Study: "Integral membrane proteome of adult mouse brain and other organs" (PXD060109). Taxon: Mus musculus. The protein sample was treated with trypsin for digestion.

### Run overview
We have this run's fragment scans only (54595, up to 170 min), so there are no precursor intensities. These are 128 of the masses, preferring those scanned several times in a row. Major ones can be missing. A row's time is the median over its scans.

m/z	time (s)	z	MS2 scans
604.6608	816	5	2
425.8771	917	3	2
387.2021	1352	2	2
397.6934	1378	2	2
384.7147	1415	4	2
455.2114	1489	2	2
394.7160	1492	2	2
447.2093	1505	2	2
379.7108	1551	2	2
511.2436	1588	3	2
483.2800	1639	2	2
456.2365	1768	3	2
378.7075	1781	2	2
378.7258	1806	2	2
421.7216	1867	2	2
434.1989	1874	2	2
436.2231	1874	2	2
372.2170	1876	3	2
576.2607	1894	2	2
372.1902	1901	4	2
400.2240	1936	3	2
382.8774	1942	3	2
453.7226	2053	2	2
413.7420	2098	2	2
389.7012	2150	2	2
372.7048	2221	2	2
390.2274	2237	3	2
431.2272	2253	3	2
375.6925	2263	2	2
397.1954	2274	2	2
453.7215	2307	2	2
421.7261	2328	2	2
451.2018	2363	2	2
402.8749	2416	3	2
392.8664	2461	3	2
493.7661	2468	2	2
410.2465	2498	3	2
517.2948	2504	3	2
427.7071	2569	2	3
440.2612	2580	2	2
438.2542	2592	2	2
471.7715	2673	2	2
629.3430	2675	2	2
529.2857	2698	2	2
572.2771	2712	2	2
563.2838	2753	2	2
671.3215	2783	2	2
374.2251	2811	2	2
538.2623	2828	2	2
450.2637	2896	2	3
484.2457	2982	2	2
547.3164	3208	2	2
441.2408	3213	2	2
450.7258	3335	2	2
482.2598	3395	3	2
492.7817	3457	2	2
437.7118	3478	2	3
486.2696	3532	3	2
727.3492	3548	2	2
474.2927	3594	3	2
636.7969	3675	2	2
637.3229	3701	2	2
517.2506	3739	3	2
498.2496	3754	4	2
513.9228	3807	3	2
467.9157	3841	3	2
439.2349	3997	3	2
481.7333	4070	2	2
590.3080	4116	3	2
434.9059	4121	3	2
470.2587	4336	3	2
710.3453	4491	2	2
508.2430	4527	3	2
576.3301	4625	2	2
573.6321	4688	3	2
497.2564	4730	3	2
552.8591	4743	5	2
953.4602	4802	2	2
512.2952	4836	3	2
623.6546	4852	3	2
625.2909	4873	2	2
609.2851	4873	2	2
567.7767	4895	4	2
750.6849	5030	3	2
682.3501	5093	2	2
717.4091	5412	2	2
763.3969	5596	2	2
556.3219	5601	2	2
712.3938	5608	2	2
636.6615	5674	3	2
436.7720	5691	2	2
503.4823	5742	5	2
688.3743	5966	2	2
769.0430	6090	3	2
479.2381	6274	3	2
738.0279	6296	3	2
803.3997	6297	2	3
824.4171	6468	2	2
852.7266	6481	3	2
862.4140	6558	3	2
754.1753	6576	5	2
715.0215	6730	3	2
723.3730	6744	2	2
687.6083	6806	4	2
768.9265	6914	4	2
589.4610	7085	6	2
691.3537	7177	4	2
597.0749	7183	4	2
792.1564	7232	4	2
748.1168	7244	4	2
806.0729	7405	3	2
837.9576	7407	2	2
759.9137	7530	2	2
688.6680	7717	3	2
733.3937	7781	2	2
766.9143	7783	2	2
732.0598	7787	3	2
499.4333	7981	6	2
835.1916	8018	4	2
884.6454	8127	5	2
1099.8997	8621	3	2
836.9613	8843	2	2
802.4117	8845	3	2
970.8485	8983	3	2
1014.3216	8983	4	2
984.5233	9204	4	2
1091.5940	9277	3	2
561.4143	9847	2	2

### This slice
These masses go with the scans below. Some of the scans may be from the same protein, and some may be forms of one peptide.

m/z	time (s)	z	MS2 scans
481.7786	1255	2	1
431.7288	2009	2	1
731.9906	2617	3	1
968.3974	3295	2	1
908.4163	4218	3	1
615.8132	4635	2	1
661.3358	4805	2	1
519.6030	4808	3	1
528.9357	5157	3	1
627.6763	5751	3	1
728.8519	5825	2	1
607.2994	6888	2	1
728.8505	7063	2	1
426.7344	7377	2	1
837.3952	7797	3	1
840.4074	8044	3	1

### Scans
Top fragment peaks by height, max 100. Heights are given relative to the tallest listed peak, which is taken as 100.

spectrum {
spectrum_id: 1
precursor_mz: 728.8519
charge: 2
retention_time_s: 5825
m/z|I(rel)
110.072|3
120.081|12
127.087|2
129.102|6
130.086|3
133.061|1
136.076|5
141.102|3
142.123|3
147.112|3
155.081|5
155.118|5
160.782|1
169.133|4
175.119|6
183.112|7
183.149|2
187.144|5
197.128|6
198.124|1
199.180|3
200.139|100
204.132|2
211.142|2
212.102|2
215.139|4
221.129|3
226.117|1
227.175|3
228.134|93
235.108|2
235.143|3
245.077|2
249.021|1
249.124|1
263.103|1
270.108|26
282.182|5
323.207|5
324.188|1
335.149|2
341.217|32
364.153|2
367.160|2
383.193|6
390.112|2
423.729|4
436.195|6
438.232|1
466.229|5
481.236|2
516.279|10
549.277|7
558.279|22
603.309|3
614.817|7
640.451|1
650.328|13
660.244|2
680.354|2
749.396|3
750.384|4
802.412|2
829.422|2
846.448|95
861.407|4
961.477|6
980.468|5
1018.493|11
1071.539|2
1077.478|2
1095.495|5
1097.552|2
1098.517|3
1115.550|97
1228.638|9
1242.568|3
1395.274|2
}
Interpreted peaks: y1 (147.112) | y2 (204.132) | y5 (516.279) | y6 (603.309) | y7 (750.384) | y9 (980.468) | y10 (1095.495) | y11 (1242.568) | b2 (215.139) | y1-H2O (129.102) | y1-NH3 (130.086) | y8-H2O (861.407) | y10-H2O (1077.478) | b2-H2O (197.128) | a2 (187.144) | immonium F (120.081)
Assignment: LTFDTT(fo)FSPNTGK (very low); alternatively LTFDT(fo)TFSPNTGK (very low)
Too few site-determining ions to place the modification firmly.
From: Non-selective voltage-gated ion channel VDAC2 (Vdac2, Q60930), if the peptide is right

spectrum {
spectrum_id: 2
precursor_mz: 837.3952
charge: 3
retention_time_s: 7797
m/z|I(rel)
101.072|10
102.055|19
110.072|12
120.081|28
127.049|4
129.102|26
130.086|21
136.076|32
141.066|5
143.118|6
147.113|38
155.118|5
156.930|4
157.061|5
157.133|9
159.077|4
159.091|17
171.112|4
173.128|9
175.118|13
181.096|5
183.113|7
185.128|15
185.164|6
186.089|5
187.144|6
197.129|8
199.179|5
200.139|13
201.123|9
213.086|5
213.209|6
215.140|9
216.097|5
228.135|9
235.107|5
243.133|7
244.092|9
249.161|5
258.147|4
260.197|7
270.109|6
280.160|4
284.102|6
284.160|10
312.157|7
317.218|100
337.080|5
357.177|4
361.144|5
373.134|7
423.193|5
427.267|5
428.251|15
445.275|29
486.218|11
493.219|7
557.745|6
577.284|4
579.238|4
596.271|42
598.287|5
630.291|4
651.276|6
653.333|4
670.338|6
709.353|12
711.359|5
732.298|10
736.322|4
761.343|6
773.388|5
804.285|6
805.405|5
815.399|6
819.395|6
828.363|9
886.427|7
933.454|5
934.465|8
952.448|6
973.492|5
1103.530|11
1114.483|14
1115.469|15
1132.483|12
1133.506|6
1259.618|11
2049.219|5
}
Interpreted peaks: y1 (147.113) | y2 (260.197) | y3 (317.218) | y4 (445.275) | y5 (596.271) | y6 (709.353) | y8 (952.448) | b6 (732.298) | b10 (1132.483) | y1-H2O (129.102) | y1-NH3 (130.086) | y4-H2O (427.267) | y4-NH3 (428.251) | y5-NH3 (579.238) | b2-NH3 (284.102) | b7-NH3 (828.363) | b10-H2O (1114.483) | b10-NH3 (1115.469) | int(C(triox)QG) (337.080) | int(DQI) (357.177) | int(EDQ) (373.134) | int(IEDQ) (486.218) | immonium Q (101.072) | immonium E (102.055) | immonium W (159.091)
Assignment: WNTDNTLGTEIAIEDQIC(triox)QGLK (low)
From: Non-selective voltage-gated ion channel VDAC2 (Vdac2, Q60930), if the peptide is right

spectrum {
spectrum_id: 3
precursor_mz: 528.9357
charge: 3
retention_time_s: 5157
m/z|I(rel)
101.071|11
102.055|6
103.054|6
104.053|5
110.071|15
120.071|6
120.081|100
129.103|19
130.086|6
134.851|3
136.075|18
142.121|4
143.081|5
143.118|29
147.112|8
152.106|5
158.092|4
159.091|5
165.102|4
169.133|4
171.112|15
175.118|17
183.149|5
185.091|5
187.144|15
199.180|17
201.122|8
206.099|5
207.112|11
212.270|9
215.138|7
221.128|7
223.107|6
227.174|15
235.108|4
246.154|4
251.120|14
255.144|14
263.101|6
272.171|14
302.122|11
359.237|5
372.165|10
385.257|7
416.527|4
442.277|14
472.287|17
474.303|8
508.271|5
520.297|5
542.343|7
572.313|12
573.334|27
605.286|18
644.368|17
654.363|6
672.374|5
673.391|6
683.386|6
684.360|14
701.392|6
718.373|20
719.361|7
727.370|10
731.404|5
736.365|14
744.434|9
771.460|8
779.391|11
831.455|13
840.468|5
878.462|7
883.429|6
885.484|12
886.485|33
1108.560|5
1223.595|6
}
Interpreted peaks: y1 (147.112) | y6 (644.368) | y7 (731.404) | y8 (878.462) | y10 (1108.560) | y11 (1223.595) | y13^2 (736.365) | b2 (215.138) | y1-H2O (129.103) | y1-NH3 (130.086) | a2 (187.144) | immonium F (120.081)
Assignment: LTFDTT(fo)FSPNTGKK (low); alternatively LTFDT(fo)TFSPNTGKK (very low)
Too few site-determining ions to place the modification firmly.
From: Non-selective voltage-gated ion channel VDAC2 (Vdac2, Q60930), if the peptide is right

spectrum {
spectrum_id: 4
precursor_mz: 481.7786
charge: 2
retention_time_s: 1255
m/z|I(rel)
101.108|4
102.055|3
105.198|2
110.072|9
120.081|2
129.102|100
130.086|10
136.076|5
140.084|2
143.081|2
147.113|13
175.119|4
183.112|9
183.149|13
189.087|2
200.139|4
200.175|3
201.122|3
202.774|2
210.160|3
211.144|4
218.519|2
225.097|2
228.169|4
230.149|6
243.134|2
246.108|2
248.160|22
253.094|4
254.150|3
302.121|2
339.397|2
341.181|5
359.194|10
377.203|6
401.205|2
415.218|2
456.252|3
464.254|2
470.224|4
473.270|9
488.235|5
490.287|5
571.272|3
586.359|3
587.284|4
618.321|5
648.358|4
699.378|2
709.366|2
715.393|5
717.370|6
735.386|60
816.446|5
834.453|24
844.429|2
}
Interpreted peaks: y1 (147.113) | y2 (248.160) | y3 (377.203) | y4 (490.287) | y6 (648.358) | y7 (735.386) | y8 (834.453) | b2 (228.169) | b5 (473.270) | b6 (586.359) | b7 (715.393) | b8 (816.446) | y1-H2O (129.102) | y1-NH3 (130.086) | y2-H2O (230.149) | y3-H2O (359.194) | y7-H2O (717.370) | b2-H2O (210.160) | b2-NH3 (211.144) | b5-NH3 (456.252) | a1 (101.108) | a2 (200.175) | int(LE) (243.134) | int(SGT) (246.108) | int(GTLE) (401.205) | immonium E (102.055)
Assignment: KVSGTLETK (high)
From: Non-selective voltage-gated ion channel VDAC2 (Vdac2, Q60930)

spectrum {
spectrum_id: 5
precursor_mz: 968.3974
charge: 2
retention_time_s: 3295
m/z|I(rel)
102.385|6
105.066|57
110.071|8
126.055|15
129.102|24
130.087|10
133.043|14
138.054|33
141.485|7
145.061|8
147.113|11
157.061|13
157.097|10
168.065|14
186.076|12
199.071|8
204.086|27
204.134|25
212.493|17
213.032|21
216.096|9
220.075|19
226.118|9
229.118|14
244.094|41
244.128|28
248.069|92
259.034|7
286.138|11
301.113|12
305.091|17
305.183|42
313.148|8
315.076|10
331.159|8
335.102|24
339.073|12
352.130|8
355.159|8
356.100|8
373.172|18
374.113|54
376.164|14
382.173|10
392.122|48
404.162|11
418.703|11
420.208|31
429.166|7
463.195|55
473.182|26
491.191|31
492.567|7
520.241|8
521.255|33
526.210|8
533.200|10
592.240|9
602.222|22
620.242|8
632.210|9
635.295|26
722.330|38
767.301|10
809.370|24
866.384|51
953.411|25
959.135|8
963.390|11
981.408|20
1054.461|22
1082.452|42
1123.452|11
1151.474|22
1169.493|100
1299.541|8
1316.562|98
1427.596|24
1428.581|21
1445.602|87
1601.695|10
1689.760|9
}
Interpreted peaks: y1 (147.113) | y2 (204.134) | y3 (305.183) | y4 (420.208) | y5 (521.255) | y6 (635.295) | y7 (722.330) | y8 (809.370) | y9 (866.384) | y10 (981.408) | y11 (1082.452) | y12 (1169.493) | y13 (1316.562) | y14 (1445.602) | y16 (1601.695) | b2 (248.069) | b3 (335.102) | b4 (392.122) | b5 (491.191) | b6 (620.242) | b7 (767.301) | y1-H2O (129.102) | y1-NH3 (130.087) | y10-H2O (963.390) | y12-H2O (1151.474) | y13-NH3 (1299.541) | y14-H2O (1427.596) | y14-NH3 (1428.581) | b4-H2O (374.113) | b5-H2O (473.182) | b6-H2O (602.222) | a2 (220.075) | a5 (463.195) | a6 (592.240) | int(SG) (145.061) | int(GV) (157.097) | int(NT) (216.096) | int(SGV-H2O) (226.118) | int(VE) (229.118) | int(SGV) (244.128) | int(GVE) (286.138) | int(C(cam)SG) (305.091) | int(SGVE) (373.172) | int(C(cam)SGV) (404.162) | immonium C(cam) (133.043)
Assignment: SC(cam)SGVEFSTS(fo)GSSNTDTGK (low); alternatively SC(cam)SGVEFS(fo)TSGSSNTDTGK (very low); alternatively SC(cam)SGVEFST(fo)SGSSNTDTGK (very low)
Too few site-determining ions to place the modification firmly.
From: Non-selective voltage-gated ion channel VDAC2 (Vdac2, Q60930)

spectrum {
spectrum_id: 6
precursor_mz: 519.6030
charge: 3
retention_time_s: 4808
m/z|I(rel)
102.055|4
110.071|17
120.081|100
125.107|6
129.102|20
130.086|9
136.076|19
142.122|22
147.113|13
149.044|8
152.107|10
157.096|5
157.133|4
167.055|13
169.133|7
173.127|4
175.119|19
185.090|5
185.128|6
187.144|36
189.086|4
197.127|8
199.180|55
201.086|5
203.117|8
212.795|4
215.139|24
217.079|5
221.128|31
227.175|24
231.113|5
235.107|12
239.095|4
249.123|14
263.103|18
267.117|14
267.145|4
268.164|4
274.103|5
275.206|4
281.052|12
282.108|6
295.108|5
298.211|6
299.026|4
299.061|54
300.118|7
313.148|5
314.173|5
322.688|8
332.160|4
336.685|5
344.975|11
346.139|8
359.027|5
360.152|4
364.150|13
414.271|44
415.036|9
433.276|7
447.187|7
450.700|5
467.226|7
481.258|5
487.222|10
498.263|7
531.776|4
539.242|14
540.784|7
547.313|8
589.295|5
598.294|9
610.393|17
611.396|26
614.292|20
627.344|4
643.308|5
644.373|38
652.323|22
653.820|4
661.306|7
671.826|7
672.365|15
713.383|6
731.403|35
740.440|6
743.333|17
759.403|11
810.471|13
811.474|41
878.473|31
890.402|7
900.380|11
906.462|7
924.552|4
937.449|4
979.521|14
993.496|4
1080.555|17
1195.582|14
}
Interpreted peaks: y1 (147.113) | y2 (275.206) | y4 (433.276) | y5 (547.313) | y6 (644.373) | y6^2 (322.688) | y7 (731.403) | y8 (878.473) | y9 (979.521) | y10 (1080.555) | y10^2 (540.784) | y11 (1195.582) | y11^2 (598.294) | y12^2 (671.826) | b2 (215.139) | y1-H2O (129.102) | y1-NH3 (130.086) | y6-NH3 (627.344) | y6-NH3^2 (314.173) | y7-H2O (713.383) | y9-H2O^2 (481.258) | y10-H2O^2 (531.776) | y11-H2O^2 (589.295) | b2-H2O (197.127) | b6-H2O (661.306) | a2 (187.144) | int(PNT) (313.148) | int(FSP) (332.160) | int(TFD-H2O) (346.139) | int(TFD) (364.150) | int(PNTGK) (498.263) | immonium F (120.081)
Assignment: LTFDTTFSPNTGKK (high)
From: Non-selective voltage-gated ion channel VDAC2 (Vdac2, Q60930)
Likely interfering peptide: LLAEPVPGIK (2+), giving b2 (227.175) | b3 (298.211) | y4 (414.271) | y6 (610.393) | y8 (810.471)

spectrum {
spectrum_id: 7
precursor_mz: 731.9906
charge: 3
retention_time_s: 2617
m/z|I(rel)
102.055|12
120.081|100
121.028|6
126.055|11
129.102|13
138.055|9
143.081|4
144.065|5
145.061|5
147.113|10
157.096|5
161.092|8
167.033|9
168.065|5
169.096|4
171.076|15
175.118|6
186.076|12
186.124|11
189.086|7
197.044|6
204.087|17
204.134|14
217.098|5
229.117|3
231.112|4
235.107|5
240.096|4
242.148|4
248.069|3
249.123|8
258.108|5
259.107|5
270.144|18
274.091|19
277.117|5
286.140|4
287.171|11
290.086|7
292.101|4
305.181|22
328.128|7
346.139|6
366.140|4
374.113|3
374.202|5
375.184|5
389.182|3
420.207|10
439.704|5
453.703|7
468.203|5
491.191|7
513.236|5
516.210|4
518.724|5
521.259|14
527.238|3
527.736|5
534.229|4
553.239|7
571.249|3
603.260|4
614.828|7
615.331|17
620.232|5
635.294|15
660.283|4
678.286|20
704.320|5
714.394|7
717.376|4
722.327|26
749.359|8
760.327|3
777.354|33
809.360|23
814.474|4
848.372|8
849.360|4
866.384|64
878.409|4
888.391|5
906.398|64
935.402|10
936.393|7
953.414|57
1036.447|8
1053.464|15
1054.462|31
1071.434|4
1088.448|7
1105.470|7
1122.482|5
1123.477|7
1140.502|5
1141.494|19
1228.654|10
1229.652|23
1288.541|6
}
Interpreted peaks: y1 (147.113) | y2 (204.134) | y3 (305.181) | y4 (420.207) | y5 (521.259) | y6 (635.294) | y7 (722.327) | y8 (809.360) | y9 (866.384) | y10 (953.414) | y11 (1054.462) | y11^2 (527.736) | y12 (1141.494) | y12^2 (571.249) | b2 (287.171) | b3 (374.202) | b4 (534.229) | b6 (678.286) | b7 (777.354) | b7^2 (389.182) | b8 (906.398) | b8^2 (453.703) | b9 (1053.464) | b9^2 (527.238) | b10 (1140.502) | y1-H2O (129.102) | y2-H2O (186.124) | y7-H2O (704.320) | y9-H2O (848.372) | y9-NH3 (849.360) | y10-H2O (935.402) | y10-NH3 (936.393) | y10-H2O^2 (468.203) | b2-NH3 (270.144) | b4-NH3^2 (259.107) | b5-H2O (603.260) | b6-H2O (660.283) | b7-NH3 (760.327) | b8-H2O (888.391) | b9-NH3 (1036.447) | b9-NH3^2 (518.724) | b10-H2O (1122.482) | b10-NH3 (1123.477) | a7 (749.359) | int(SG) (145.061) | int(GV) (157.096) | int(ST-CO) (161.092) | int(ST-H2O) (171.076) | int(ST) (189.086) | int(FS-H2O) (217.098) | int(VE) (229.117) | int(FS) (235.107) | int(SC(cam)) (248.069) | int(EF-CO) (249.123) | int(EF) (277.117) | int(GVE) (286.140) | immonium E (102.055) | immonium F (120.081)
Assignment: TK(cam)SC(cam)SGVEFSTSGSSNTDTGK (medium)
From: Non-selective voltage-gated ion channel VDAC2 (Vdac2, Q60930), if the peptide is right

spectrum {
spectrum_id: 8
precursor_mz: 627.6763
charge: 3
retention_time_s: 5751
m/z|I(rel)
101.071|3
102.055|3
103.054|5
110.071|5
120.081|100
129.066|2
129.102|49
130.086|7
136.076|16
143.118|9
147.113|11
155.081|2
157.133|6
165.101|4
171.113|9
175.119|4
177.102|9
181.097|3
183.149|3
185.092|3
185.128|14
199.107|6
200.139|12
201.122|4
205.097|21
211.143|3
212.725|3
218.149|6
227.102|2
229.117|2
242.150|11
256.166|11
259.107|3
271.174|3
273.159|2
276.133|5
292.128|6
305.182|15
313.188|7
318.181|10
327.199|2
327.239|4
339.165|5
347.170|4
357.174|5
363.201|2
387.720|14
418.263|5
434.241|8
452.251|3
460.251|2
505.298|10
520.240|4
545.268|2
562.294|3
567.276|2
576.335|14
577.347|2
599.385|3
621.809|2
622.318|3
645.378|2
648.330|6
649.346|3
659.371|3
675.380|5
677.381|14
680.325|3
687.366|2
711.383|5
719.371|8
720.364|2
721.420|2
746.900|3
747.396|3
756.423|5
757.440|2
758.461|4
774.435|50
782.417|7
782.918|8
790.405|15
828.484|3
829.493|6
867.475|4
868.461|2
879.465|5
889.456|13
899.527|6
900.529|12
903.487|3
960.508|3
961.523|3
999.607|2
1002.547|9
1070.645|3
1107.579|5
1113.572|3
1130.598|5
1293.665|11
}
Interpreted peaks: y1 (147.113) | y2 (218.149) | y3 (305.182) | y4 (418.263) | y5 (505.298) | y6 (576.335) | y7 (677.381) | y8 (774.435) | y8^2 (387.720) | y9 (889.456) | y10 (1002.547) | y11 (1130.598) | y12 (1293.665) | y13^2 (711.383) | y14^2 (746.900) | y15^2 (782.417) | y17^2 (867.475) | b2 (205.097) | b3 (318.181) | b5 (460.251) | b8 (879.465) | b10 (1107.579) | y1-H2O (129.102) | y1-NH3 (130.086) | y2-H2O (200.139) | y2-NH3 (201.122) | y7-H2O (659.371) | y8-H2O (756.423) | y11-NH3 (1113.572) | a2 (177.102) | int(GI-CO) (143.118) | int(IA-CO) (157.133) | int(GI) (171.113) | int(PT-H2O) (181.097) | int(IA) (185.128) | int(PT) (199.107) | int(LD) (229.117) | int(QL) (242.150) | int(IAA) (256.166) | int(AAK) (271.174) | int(YQ) (292.128) | int(GIAA) (313.188) | int(QLD) (357.174) | int(AKY) (363.201) | int(AAKY) (434.241) | int(YQLD) (520.240) | immonium Q (101.071) | immonium F (120.081) | immonium Y (136.076) | y14^2 isotope (747.396) | y15^2 isotope (782.918)
Assignment: FGIAAKYQLDPTASISAK (high)
From: Non-selective voltage-gated ion channel VDAC2 (Vdac2, Q60930)

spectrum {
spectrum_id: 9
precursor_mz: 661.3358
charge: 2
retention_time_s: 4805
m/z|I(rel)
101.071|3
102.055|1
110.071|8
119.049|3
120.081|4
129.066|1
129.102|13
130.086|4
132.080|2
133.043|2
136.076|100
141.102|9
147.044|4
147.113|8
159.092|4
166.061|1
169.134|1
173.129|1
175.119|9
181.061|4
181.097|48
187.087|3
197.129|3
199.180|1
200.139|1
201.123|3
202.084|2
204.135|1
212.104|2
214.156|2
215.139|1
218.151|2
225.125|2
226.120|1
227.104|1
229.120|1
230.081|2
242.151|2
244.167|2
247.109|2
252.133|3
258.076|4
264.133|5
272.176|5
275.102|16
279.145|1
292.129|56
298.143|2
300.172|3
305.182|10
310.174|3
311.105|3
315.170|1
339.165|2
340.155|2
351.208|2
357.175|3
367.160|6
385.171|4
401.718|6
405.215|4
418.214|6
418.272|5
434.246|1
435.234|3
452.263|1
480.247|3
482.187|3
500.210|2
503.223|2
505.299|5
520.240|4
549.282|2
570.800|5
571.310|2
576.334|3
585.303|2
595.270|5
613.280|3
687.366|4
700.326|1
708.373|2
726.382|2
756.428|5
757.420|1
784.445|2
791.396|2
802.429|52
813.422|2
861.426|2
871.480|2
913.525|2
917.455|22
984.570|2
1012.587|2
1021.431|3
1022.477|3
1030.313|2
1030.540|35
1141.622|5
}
Compared with scan 8, the neutral mass is about 559.35 Da lighter. The peaks in common include that scan's y1, y2, y3, y5 and y6.
Interpreted peaks: y1 (147.113) | y2 (218.151) | y3 (305.182) | y5 (505.299) | y6 (576.334) | y8 (802.429) | y8^2 (401.718) | y9 (917.455) | y10 (1030.540) | b2 (292.129) | b3 (405.215) | b4 (520.240) | y1-H2O (129.102) | y1-NH3 (130.086) | y2-H2O (200.139) | y2-NH3 (201.123) | y7-H2O (687.366) | y11-H2O^2 (570.800) | b2-NH3 (275.102) | a2 (264.133) | int(QL-CO) (214.156) | int(PT(fo)) (227.104) | int(LD) (229.120) | int(QL) (242.151) | int(QLD) (357.175) | int(PT(fo)AS) (385.171) | immonium Q (101.071) | immonium Y (136.076)
Assignment: YQLDPT(fo)ASISAK (fairly high)
From: Non-selective voltage-gated ion channel VDAC2 (Vdac2, Q60930)

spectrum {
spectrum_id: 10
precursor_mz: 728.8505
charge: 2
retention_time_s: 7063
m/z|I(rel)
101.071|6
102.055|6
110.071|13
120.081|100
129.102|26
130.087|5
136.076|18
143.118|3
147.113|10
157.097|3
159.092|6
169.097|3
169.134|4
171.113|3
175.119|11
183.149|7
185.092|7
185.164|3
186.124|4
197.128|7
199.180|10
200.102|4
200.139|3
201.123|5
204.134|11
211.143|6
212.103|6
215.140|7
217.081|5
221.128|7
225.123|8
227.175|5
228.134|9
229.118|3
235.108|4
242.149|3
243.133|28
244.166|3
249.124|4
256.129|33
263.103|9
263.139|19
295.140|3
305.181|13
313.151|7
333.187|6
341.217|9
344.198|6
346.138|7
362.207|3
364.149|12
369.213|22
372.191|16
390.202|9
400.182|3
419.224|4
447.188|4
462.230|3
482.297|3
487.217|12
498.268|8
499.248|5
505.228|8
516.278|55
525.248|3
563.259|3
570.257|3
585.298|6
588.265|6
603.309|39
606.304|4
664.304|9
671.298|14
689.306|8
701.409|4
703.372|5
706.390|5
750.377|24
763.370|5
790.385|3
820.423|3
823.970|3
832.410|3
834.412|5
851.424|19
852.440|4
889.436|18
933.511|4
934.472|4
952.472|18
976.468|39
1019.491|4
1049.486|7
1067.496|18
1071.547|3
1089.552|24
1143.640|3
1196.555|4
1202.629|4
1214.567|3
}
Interpreted peaks: y1 (147.113) | y2 (204.134) | y3 (305.181) | y4 (419.224) | y5 (516.278) | y6 (603.309) | y7 (750.377) | y8 (851.424) | y9 (952.472) | y10 (1067.496) | y11 (1214.567) | b2 (243.133) | b3 (390.202) | b4 (505.228) | y1-H2O (129.102) | y1-NH3 (130.087) | y2-H2O (186.124) | y5-H2O (498.268) | y5-NH3 (499.248) | y6-H2O (585.298) | y10-H2O (1049.486) | y10-H2O^2 (525.248) | y11-H2O (1196.555) | b2-H2O (225.123) | b3-H2O (372.191) | b4-H2O (487.217) | b5-H2O (588.265) | a2 (215.140) | a3 (362.207) | int(SP-CO) (157.097) | int(SP) (185.092) | int(PN) (212.103) | int(DT) (217.081) | int(TF-CO) (221.128) | int(FS) (235.108) | int(TF) (249.124) | int(FD) (263.103) | int(PNT-H2O) (295.140) | int(PNT) (313.151) | int(TFD-H2O) (346.138) | int(TFD) (364.149) | int(SPNT) (400.182) | immonium F (120.081)
Assignment: (fo)-LTFDTTFSPNTGK (medium); alternatively LT(fo)FDTTFSPNTGK (very low)
Too few site-determining ions to place the modification firmly.
From: Non-selective voltage-gated ion channel VDAC2 (Vdac2, Q60930)

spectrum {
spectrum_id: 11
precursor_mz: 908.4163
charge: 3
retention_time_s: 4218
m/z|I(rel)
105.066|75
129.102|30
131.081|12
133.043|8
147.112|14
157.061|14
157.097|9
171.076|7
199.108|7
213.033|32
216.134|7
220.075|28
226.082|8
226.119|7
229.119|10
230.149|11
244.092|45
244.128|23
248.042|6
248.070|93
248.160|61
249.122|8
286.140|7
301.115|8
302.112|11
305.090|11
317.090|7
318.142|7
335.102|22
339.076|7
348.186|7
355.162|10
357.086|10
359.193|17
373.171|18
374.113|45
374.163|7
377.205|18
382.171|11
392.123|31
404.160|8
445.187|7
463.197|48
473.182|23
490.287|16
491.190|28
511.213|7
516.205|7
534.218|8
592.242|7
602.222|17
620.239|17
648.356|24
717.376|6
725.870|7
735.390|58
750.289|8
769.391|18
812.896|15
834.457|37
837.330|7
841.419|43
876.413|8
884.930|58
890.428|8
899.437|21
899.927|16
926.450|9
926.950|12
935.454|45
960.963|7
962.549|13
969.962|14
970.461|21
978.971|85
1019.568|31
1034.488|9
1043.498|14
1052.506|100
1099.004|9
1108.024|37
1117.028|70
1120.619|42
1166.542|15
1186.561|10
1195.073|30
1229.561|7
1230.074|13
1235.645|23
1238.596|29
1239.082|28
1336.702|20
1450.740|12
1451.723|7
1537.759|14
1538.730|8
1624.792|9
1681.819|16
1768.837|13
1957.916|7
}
Against scan 4, the neutral mass is about 1760.68 Da heavier. Recurring here: scan 4's y1, y2, y3, y4, y6, y7 and y8.
Interpreted peaks: y1 (147.112) | y2 (248.160) | y3 (377.205) | y4 (490.287) | y6 (648.356) | y7 (735.390) | y8 (834.457) | y9 (962.549) | y10 (1019.568) | y11 (1120.619) | y12 (1235.645) | y13 (1336.702) | y14 (1450.740) | y14^2 (725.870) | y15 (1537.759) | y15^2 (769.391) | y16 (1624.792) | y16^2 (812.896) | y17 (1681.819) | y17^2 (841.419) | y18 (1768.837) | y18^2 (884.930) | y19^2 (935.454) | y20^2 (978.971) | y21^2 (1052.506) | y22^2 (1117.028) | y24^2 (1195.073) | y25^2 (1238.596) | b2 (248.070) | b3 (335.102) | b4 (392.123) | b5 (491.190) | b6 (620.239) | y1-H2O (129.102) | y2-H2O (230.149) | y3-H2O (359.193) | y7-H2O (717.376) | y18-NH3^2 (876.413) | y19-H2O^2 (926.450) | y19-NH3^2 (926.950) | y20-H2O^2 (969.962) | y20-NH3^2 (970.461) | y21-H2O^2 (1043.498) | y22-H2O^2 (1108.024) | y24-NH3^2 (1186.561) | y25-NH3^2 (1230.074) | b3-H2O (317.090) | b4-H2O (374.113) | b5-H2O (473.182) | b6-H2O (602.222) | a2 (220.075) | a5 (463.197) | a6 (592.242) | int(GV) (157.097) | int(SGV-H2O) (226.119) | int(VE) (229.119) | int(SGV) (244.128) | int(GVE) (286.140) | int(C(cam)SG) (305.090) | int(SGVE) (373.171) | int(C(cam)SGV) (404.160) | immonium C(cam) (133.043)
Assignment: SC(cam)SGVEFSTSGSSNTDTGKVSGTLETK (high)
From: Non-selective voltage-gated ion channel VDAC2 (Vdac2, Q60930)

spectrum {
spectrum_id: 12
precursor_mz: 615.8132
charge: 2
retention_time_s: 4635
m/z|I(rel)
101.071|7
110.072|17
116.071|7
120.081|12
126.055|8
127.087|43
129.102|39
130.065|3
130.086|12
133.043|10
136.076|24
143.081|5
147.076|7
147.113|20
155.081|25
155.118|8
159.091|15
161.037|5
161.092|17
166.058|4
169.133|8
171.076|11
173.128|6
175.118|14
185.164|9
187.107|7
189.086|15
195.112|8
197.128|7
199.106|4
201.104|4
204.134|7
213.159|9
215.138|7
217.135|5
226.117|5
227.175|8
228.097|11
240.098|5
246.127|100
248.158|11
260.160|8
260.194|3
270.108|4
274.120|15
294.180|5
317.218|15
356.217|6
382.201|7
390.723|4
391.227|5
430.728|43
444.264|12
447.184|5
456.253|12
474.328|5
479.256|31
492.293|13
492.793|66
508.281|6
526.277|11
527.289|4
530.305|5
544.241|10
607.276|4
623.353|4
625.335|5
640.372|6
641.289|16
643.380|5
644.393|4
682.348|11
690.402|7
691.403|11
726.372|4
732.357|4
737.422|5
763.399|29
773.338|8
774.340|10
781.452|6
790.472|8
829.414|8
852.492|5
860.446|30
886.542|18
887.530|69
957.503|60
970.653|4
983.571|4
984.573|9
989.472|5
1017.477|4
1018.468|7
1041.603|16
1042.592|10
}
Interpreted peaks: y1 (147.113) | y2 (204.134) | y3 (317.218) | y7 (763.399) | y7^2 (382.201) | y8 (860.446) | y8^2 (430.728) | y9 (957.503) | y9^2 (479.256) | b2 (274.120) | y1-H2O (129.102) | y1-NH3 (130.086) | y2-NH3 (187.107) | y10-NH3^2 (527.289) | a1 (133.043) | a2 (246.127) | int(PYAD) (447.184) | int(PPYAD) (544.241) | int(PPPYAD) (641.289) | immonium Y (136.076)
Assignment: C(cam)IPPPYADLGK (high)
From: Non-selective voltage-gated ion channel VDAC2 (Vdac2, Q60930)

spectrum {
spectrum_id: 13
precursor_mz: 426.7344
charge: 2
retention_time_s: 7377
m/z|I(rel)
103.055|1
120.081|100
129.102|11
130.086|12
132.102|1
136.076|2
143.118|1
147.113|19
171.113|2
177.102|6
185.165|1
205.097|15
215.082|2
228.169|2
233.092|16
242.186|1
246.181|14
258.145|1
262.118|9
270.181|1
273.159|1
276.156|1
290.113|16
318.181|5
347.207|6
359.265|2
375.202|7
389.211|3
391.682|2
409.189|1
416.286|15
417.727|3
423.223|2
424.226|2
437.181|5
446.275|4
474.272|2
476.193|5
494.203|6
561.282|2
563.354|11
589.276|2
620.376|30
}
Interpreted peaks: y1 (147.113) | y2 (246.181) | y3 (359.265) | y4 (416.286) | y5 (563.354) | y6 (620.376) | b2 (233.092) | b3 (290.113) | b4 (437.181) | b5 (494.203) | y1-H2O (129.102) | y1-NH3 (130.086) | y2-H2O (228.169) | b2-H2O (215.082) | b5-H2O (476.193) | b6-H2O (589.276) | a2 (205.097) | a3 (262.118) | a4 (409.189) | parent-H2O^2 (417.727) | int(GL-CO) (143.118) | int(GL) (171.113) | int(GLV) (270.181) | int(FGL) (318.181) | int(GFGL) (375.202) | immonium F (120.081)
Assignment: (fo)-GFGFGLVK (fairly high)
From: Non-selective voltage-gated ion channel VDAC2 (Vdac2, Q60930)

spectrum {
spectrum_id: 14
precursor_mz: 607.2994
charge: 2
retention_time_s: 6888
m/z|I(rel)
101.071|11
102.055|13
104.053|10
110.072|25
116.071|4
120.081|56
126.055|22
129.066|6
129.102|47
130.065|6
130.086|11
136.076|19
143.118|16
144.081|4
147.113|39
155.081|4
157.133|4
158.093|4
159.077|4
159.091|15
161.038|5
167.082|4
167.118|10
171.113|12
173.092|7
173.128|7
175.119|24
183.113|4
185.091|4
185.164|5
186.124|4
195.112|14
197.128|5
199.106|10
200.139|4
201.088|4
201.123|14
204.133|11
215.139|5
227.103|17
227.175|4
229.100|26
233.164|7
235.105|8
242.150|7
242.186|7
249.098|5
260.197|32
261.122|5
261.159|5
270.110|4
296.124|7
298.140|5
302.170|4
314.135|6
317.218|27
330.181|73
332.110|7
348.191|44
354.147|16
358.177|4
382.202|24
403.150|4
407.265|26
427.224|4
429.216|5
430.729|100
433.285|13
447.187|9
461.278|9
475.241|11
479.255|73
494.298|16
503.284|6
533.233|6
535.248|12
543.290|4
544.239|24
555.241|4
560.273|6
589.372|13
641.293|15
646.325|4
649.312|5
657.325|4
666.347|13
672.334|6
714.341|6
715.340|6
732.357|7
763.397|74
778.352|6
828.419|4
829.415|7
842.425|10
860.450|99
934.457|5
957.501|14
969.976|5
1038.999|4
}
Relative to scan 12, the neutral mass is about 17.03 Da lighter. The peaks in common include scan 12's y2, y3, y7, y7^2, y8, y8^2, y9 and y9^2.
Interpreted peaks: y1 (147.113) | y2 (204.133) | y3 (317.218) | y5 (503.284) | y6 (666.347) | y7 (763.397) | y7^2 (382.202) | y8 (860.450) | y8^2 (430.729) | y9 (957.501) | y9^2 (479.255) | b3 (354.147) | y1-H2O (129.102) | y1-NH3 (130.086) | y2-H2O (186.124) | y6-NH3 (649.312) | a2 (229.100) | int(PPY) (358.177) | int(PYAD) (447.187) | int(PPYAD) (544.239) | int(PYADL) (560.273) | int(PPPYAD) (641.293) | int(PPYADL) (657.325) | immonium Y (136.076)
Assignment: C(pyrocam)IPPPYADLGK (medium)
From: Non-selective voltage-gated ion channel VDAC2 (Vdac2, Q60930), if the peptide is right

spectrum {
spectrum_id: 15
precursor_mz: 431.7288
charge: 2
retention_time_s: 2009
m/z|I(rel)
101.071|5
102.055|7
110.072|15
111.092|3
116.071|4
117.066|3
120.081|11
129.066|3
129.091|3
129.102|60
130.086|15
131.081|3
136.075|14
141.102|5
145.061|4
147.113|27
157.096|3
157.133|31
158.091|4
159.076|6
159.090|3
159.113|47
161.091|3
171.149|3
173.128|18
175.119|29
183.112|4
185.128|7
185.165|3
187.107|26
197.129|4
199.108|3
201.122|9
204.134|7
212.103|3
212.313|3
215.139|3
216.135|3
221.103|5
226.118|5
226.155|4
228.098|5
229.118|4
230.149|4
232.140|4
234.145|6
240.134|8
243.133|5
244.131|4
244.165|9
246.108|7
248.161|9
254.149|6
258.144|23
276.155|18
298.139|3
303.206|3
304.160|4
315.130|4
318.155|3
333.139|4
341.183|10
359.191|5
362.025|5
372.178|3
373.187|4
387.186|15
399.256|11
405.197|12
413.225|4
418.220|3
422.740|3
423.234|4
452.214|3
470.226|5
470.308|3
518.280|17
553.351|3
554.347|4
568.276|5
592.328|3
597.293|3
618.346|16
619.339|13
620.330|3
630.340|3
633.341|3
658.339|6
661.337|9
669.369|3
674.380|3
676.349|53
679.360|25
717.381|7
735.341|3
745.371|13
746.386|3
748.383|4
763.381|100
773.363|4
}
Interpreted peaks: y1 (147.113) | y2 (276.155) | y3 (405.197) | y4 (518.280) | y6 (676.349) | y7 (763.381) | b2 (187.107) | b3 (244.131) | y1-H2O (129.102) | y1-NH3 (130.086) | y2-H2O (258.144) | y3-H2O (387.186) | y6-H2O (658.339) | y7-H2O (745.371) | y7-H2O^2 (373.187) | b3-H2O (226.118) | a2 (159.113) | a3 (216.135) | int(SG-CO) (117.066) | int(GT-CO) (131.081) | int(SG) (145.061) | int(GT) (159.076) | int(TL-H2O) (197.129) | int(TL) (215.139) | int(SGT-H2O) (228.098) | int(LE) (243.133) | int(SGT) (246.108) | int(SGTL) (359.191) | int(LET(fo)) (372.178) | immonium E (102.055)
Assignment: VSGTLET(fo)K (fairly high)
From: Non-selective voltage-gated ion channel VDAC2 (Vdac2, Q60930)

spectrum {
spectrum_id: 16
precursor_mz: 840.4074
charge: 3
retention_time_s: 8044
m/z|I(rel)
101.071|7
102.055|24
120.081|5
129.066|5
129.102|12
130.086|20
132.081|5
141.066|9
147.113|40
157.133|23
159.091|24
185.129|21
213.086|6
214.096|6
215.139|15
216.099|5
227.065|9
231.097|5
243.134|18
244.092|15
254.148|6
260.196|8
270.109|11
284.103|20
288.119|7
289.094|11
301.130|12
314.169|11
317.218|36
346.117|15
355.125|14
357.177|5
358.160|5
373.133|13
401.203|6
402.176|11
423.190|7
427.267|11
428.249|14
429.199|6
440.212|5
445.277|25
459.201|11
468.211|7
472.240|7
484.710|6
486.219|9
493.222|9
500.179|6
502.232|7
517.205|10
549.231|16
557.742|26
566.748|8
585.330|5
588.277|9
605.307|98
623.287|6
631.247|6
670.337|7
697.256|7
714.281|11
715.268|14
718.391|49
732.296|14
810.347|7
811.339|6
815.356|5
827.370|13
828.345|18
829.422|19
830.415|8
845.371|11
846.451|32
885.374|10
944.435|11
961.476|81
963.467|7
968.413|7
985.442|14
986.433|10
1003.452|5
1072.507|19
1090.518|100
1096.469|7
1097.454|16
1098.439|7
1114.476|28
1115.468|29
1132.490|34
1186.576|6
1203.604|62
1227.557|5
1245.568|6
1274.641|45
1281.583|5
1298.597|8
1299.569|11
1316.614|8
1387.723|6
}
Interpreted peaks: y1 (147.113) | y2 (260.196) | y3 (317.218) | y4 (445.277) | y5 (605.307) | y6 (718.391) | y7 (846.451) | y8 (961.476) | y9 (1090.518) | y10 (1203.604) | y11 (1274.641) | y12 (1387.723) | b2 (301.130) | b3 (402.176) | b4 (517.205) | b5 (631.247) | b6 (732.296) | b7 (845.371) | b9 (1003.452) | b10 (1132.490) | b11 (1245.568) | b12 (1316.614) | y1-H2O (129.102) | y1-NH3 (130.086) | y4-H2O (427.267) | y4-NH3 (428.249) | y5-NH3 (588.277) | y7-NH3 (829.422) | y8-H2O^2 (472.240) | y9-H2O (1072.507) | y10-NH3 (1186.576) | b2-NH3 (284.103) | b4-NH3 (500.179) | b6-H2O (714.281) | b6-NH3 (715.268) | b7-H2O (827.370) | b7-NH3 (828.345) | b8-NH3 (885.374) | b9-H2O (985.442) | b10-H2O (1114.476) | b10-NH3 (1115.468) | b11-H2O (1227.557) | b12-H2O (1298.597) | int(IA-CO) (157.133) | int(IA) (185.129) | int(TE-H2O) (213.086) | int(TL) (215.139) | int(NT) (216.099) | int(TE) (231.097) | int(EI) (243.134) | int(DQ) (244.092) | int(GTE-H2O) (270.109) | int(GTE) (288.119) | int(C(cam)Q) (289.094) | int(EIA) (314.169) | int(C(cam)QG) (346.117) | int(EDQ-H2O) (355.125) | int(DQI) (357.177) | int(IED) (358.160) | int(EDQ) (373.133) | int(LGTE) (401.203) | int(AIED) (429.199) | int(IC(cam)QG) (459.201) | int(IEDQ) (486.219) | immonium Q (101.071) | immonium E (102.055) | immonium W (159.091)
Assignment: WNTDNTLGTEIAIEDQIC(cam)QGLK (high)
From: Non-selective voltage-gated ion channel VDAC2 (Vdac2, Q60930)

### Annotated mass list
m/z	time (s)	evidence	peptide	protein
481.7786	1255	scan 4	KVSGTLETK	Vdac2
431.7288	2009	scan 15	VSGTLET(fo)K	Vdac2
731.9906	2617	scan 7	TK(cam)SC(cam)SGVEFSTSGSSNTDTGK (uncertain)	Vdac2, if the peptide is right
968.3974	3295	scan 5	SC(cam)SGVEFSTS(fo)GSSNTDTGK (site uncertain)	Vdac2
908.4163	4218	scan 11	SC(cam)SGVEFSTSGSSNTDTGKVSGTLETK	Vdac2
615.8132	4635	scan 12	C(cam)IPPPYADLGK	Vdac2
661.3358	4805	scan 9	YQLDPT(fo)ASISAK	Vdac2
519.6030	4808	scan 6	LTFDTTFSPNTGKK	Vdac2
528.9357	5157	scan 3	LTFDTT(fo)FSPNTGKK (only a guess)	Vdac2, if the peptide is right
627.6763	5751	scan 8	FGIAAKYQLDPTASISAK	Vdac2
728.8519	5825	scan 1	LTFDTT(fo)FSPNTGK (only a guess)	Vdac2, if the peptide is right
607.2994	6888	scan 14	C(pyrocam)IPPPYADLGK (uncertain)	Vdac2, if the peptide is right
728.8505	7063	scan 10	(fo)-LTFDTTFSPNTGK (site uncertain)	Vdac2
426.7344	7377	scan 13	(fo)-GFGFGLVK	Vdac2
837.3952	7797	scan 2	WNTDNTLGTEIAIEDQIC(triox)QGLK (only a guess)	Vdac2, if the peptide is right
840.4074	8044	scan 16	WNTDNTLGTEIAIEDQIC(cam)QGLK	Vdac2

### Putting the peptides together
- Scans 4, 5, 6, 8, 9, 10, 11, 12, 13, 15 and 16: 11 peptides of Non-selective voltage-gated ion channel VDAC2 (Vdac2, Q60930). These scans cover residues 14-24, 33-40, 47-73, 87-122 and 231-248 of its 295 residues. Scans 1, 2, 3, 7 and 14 may belong here too.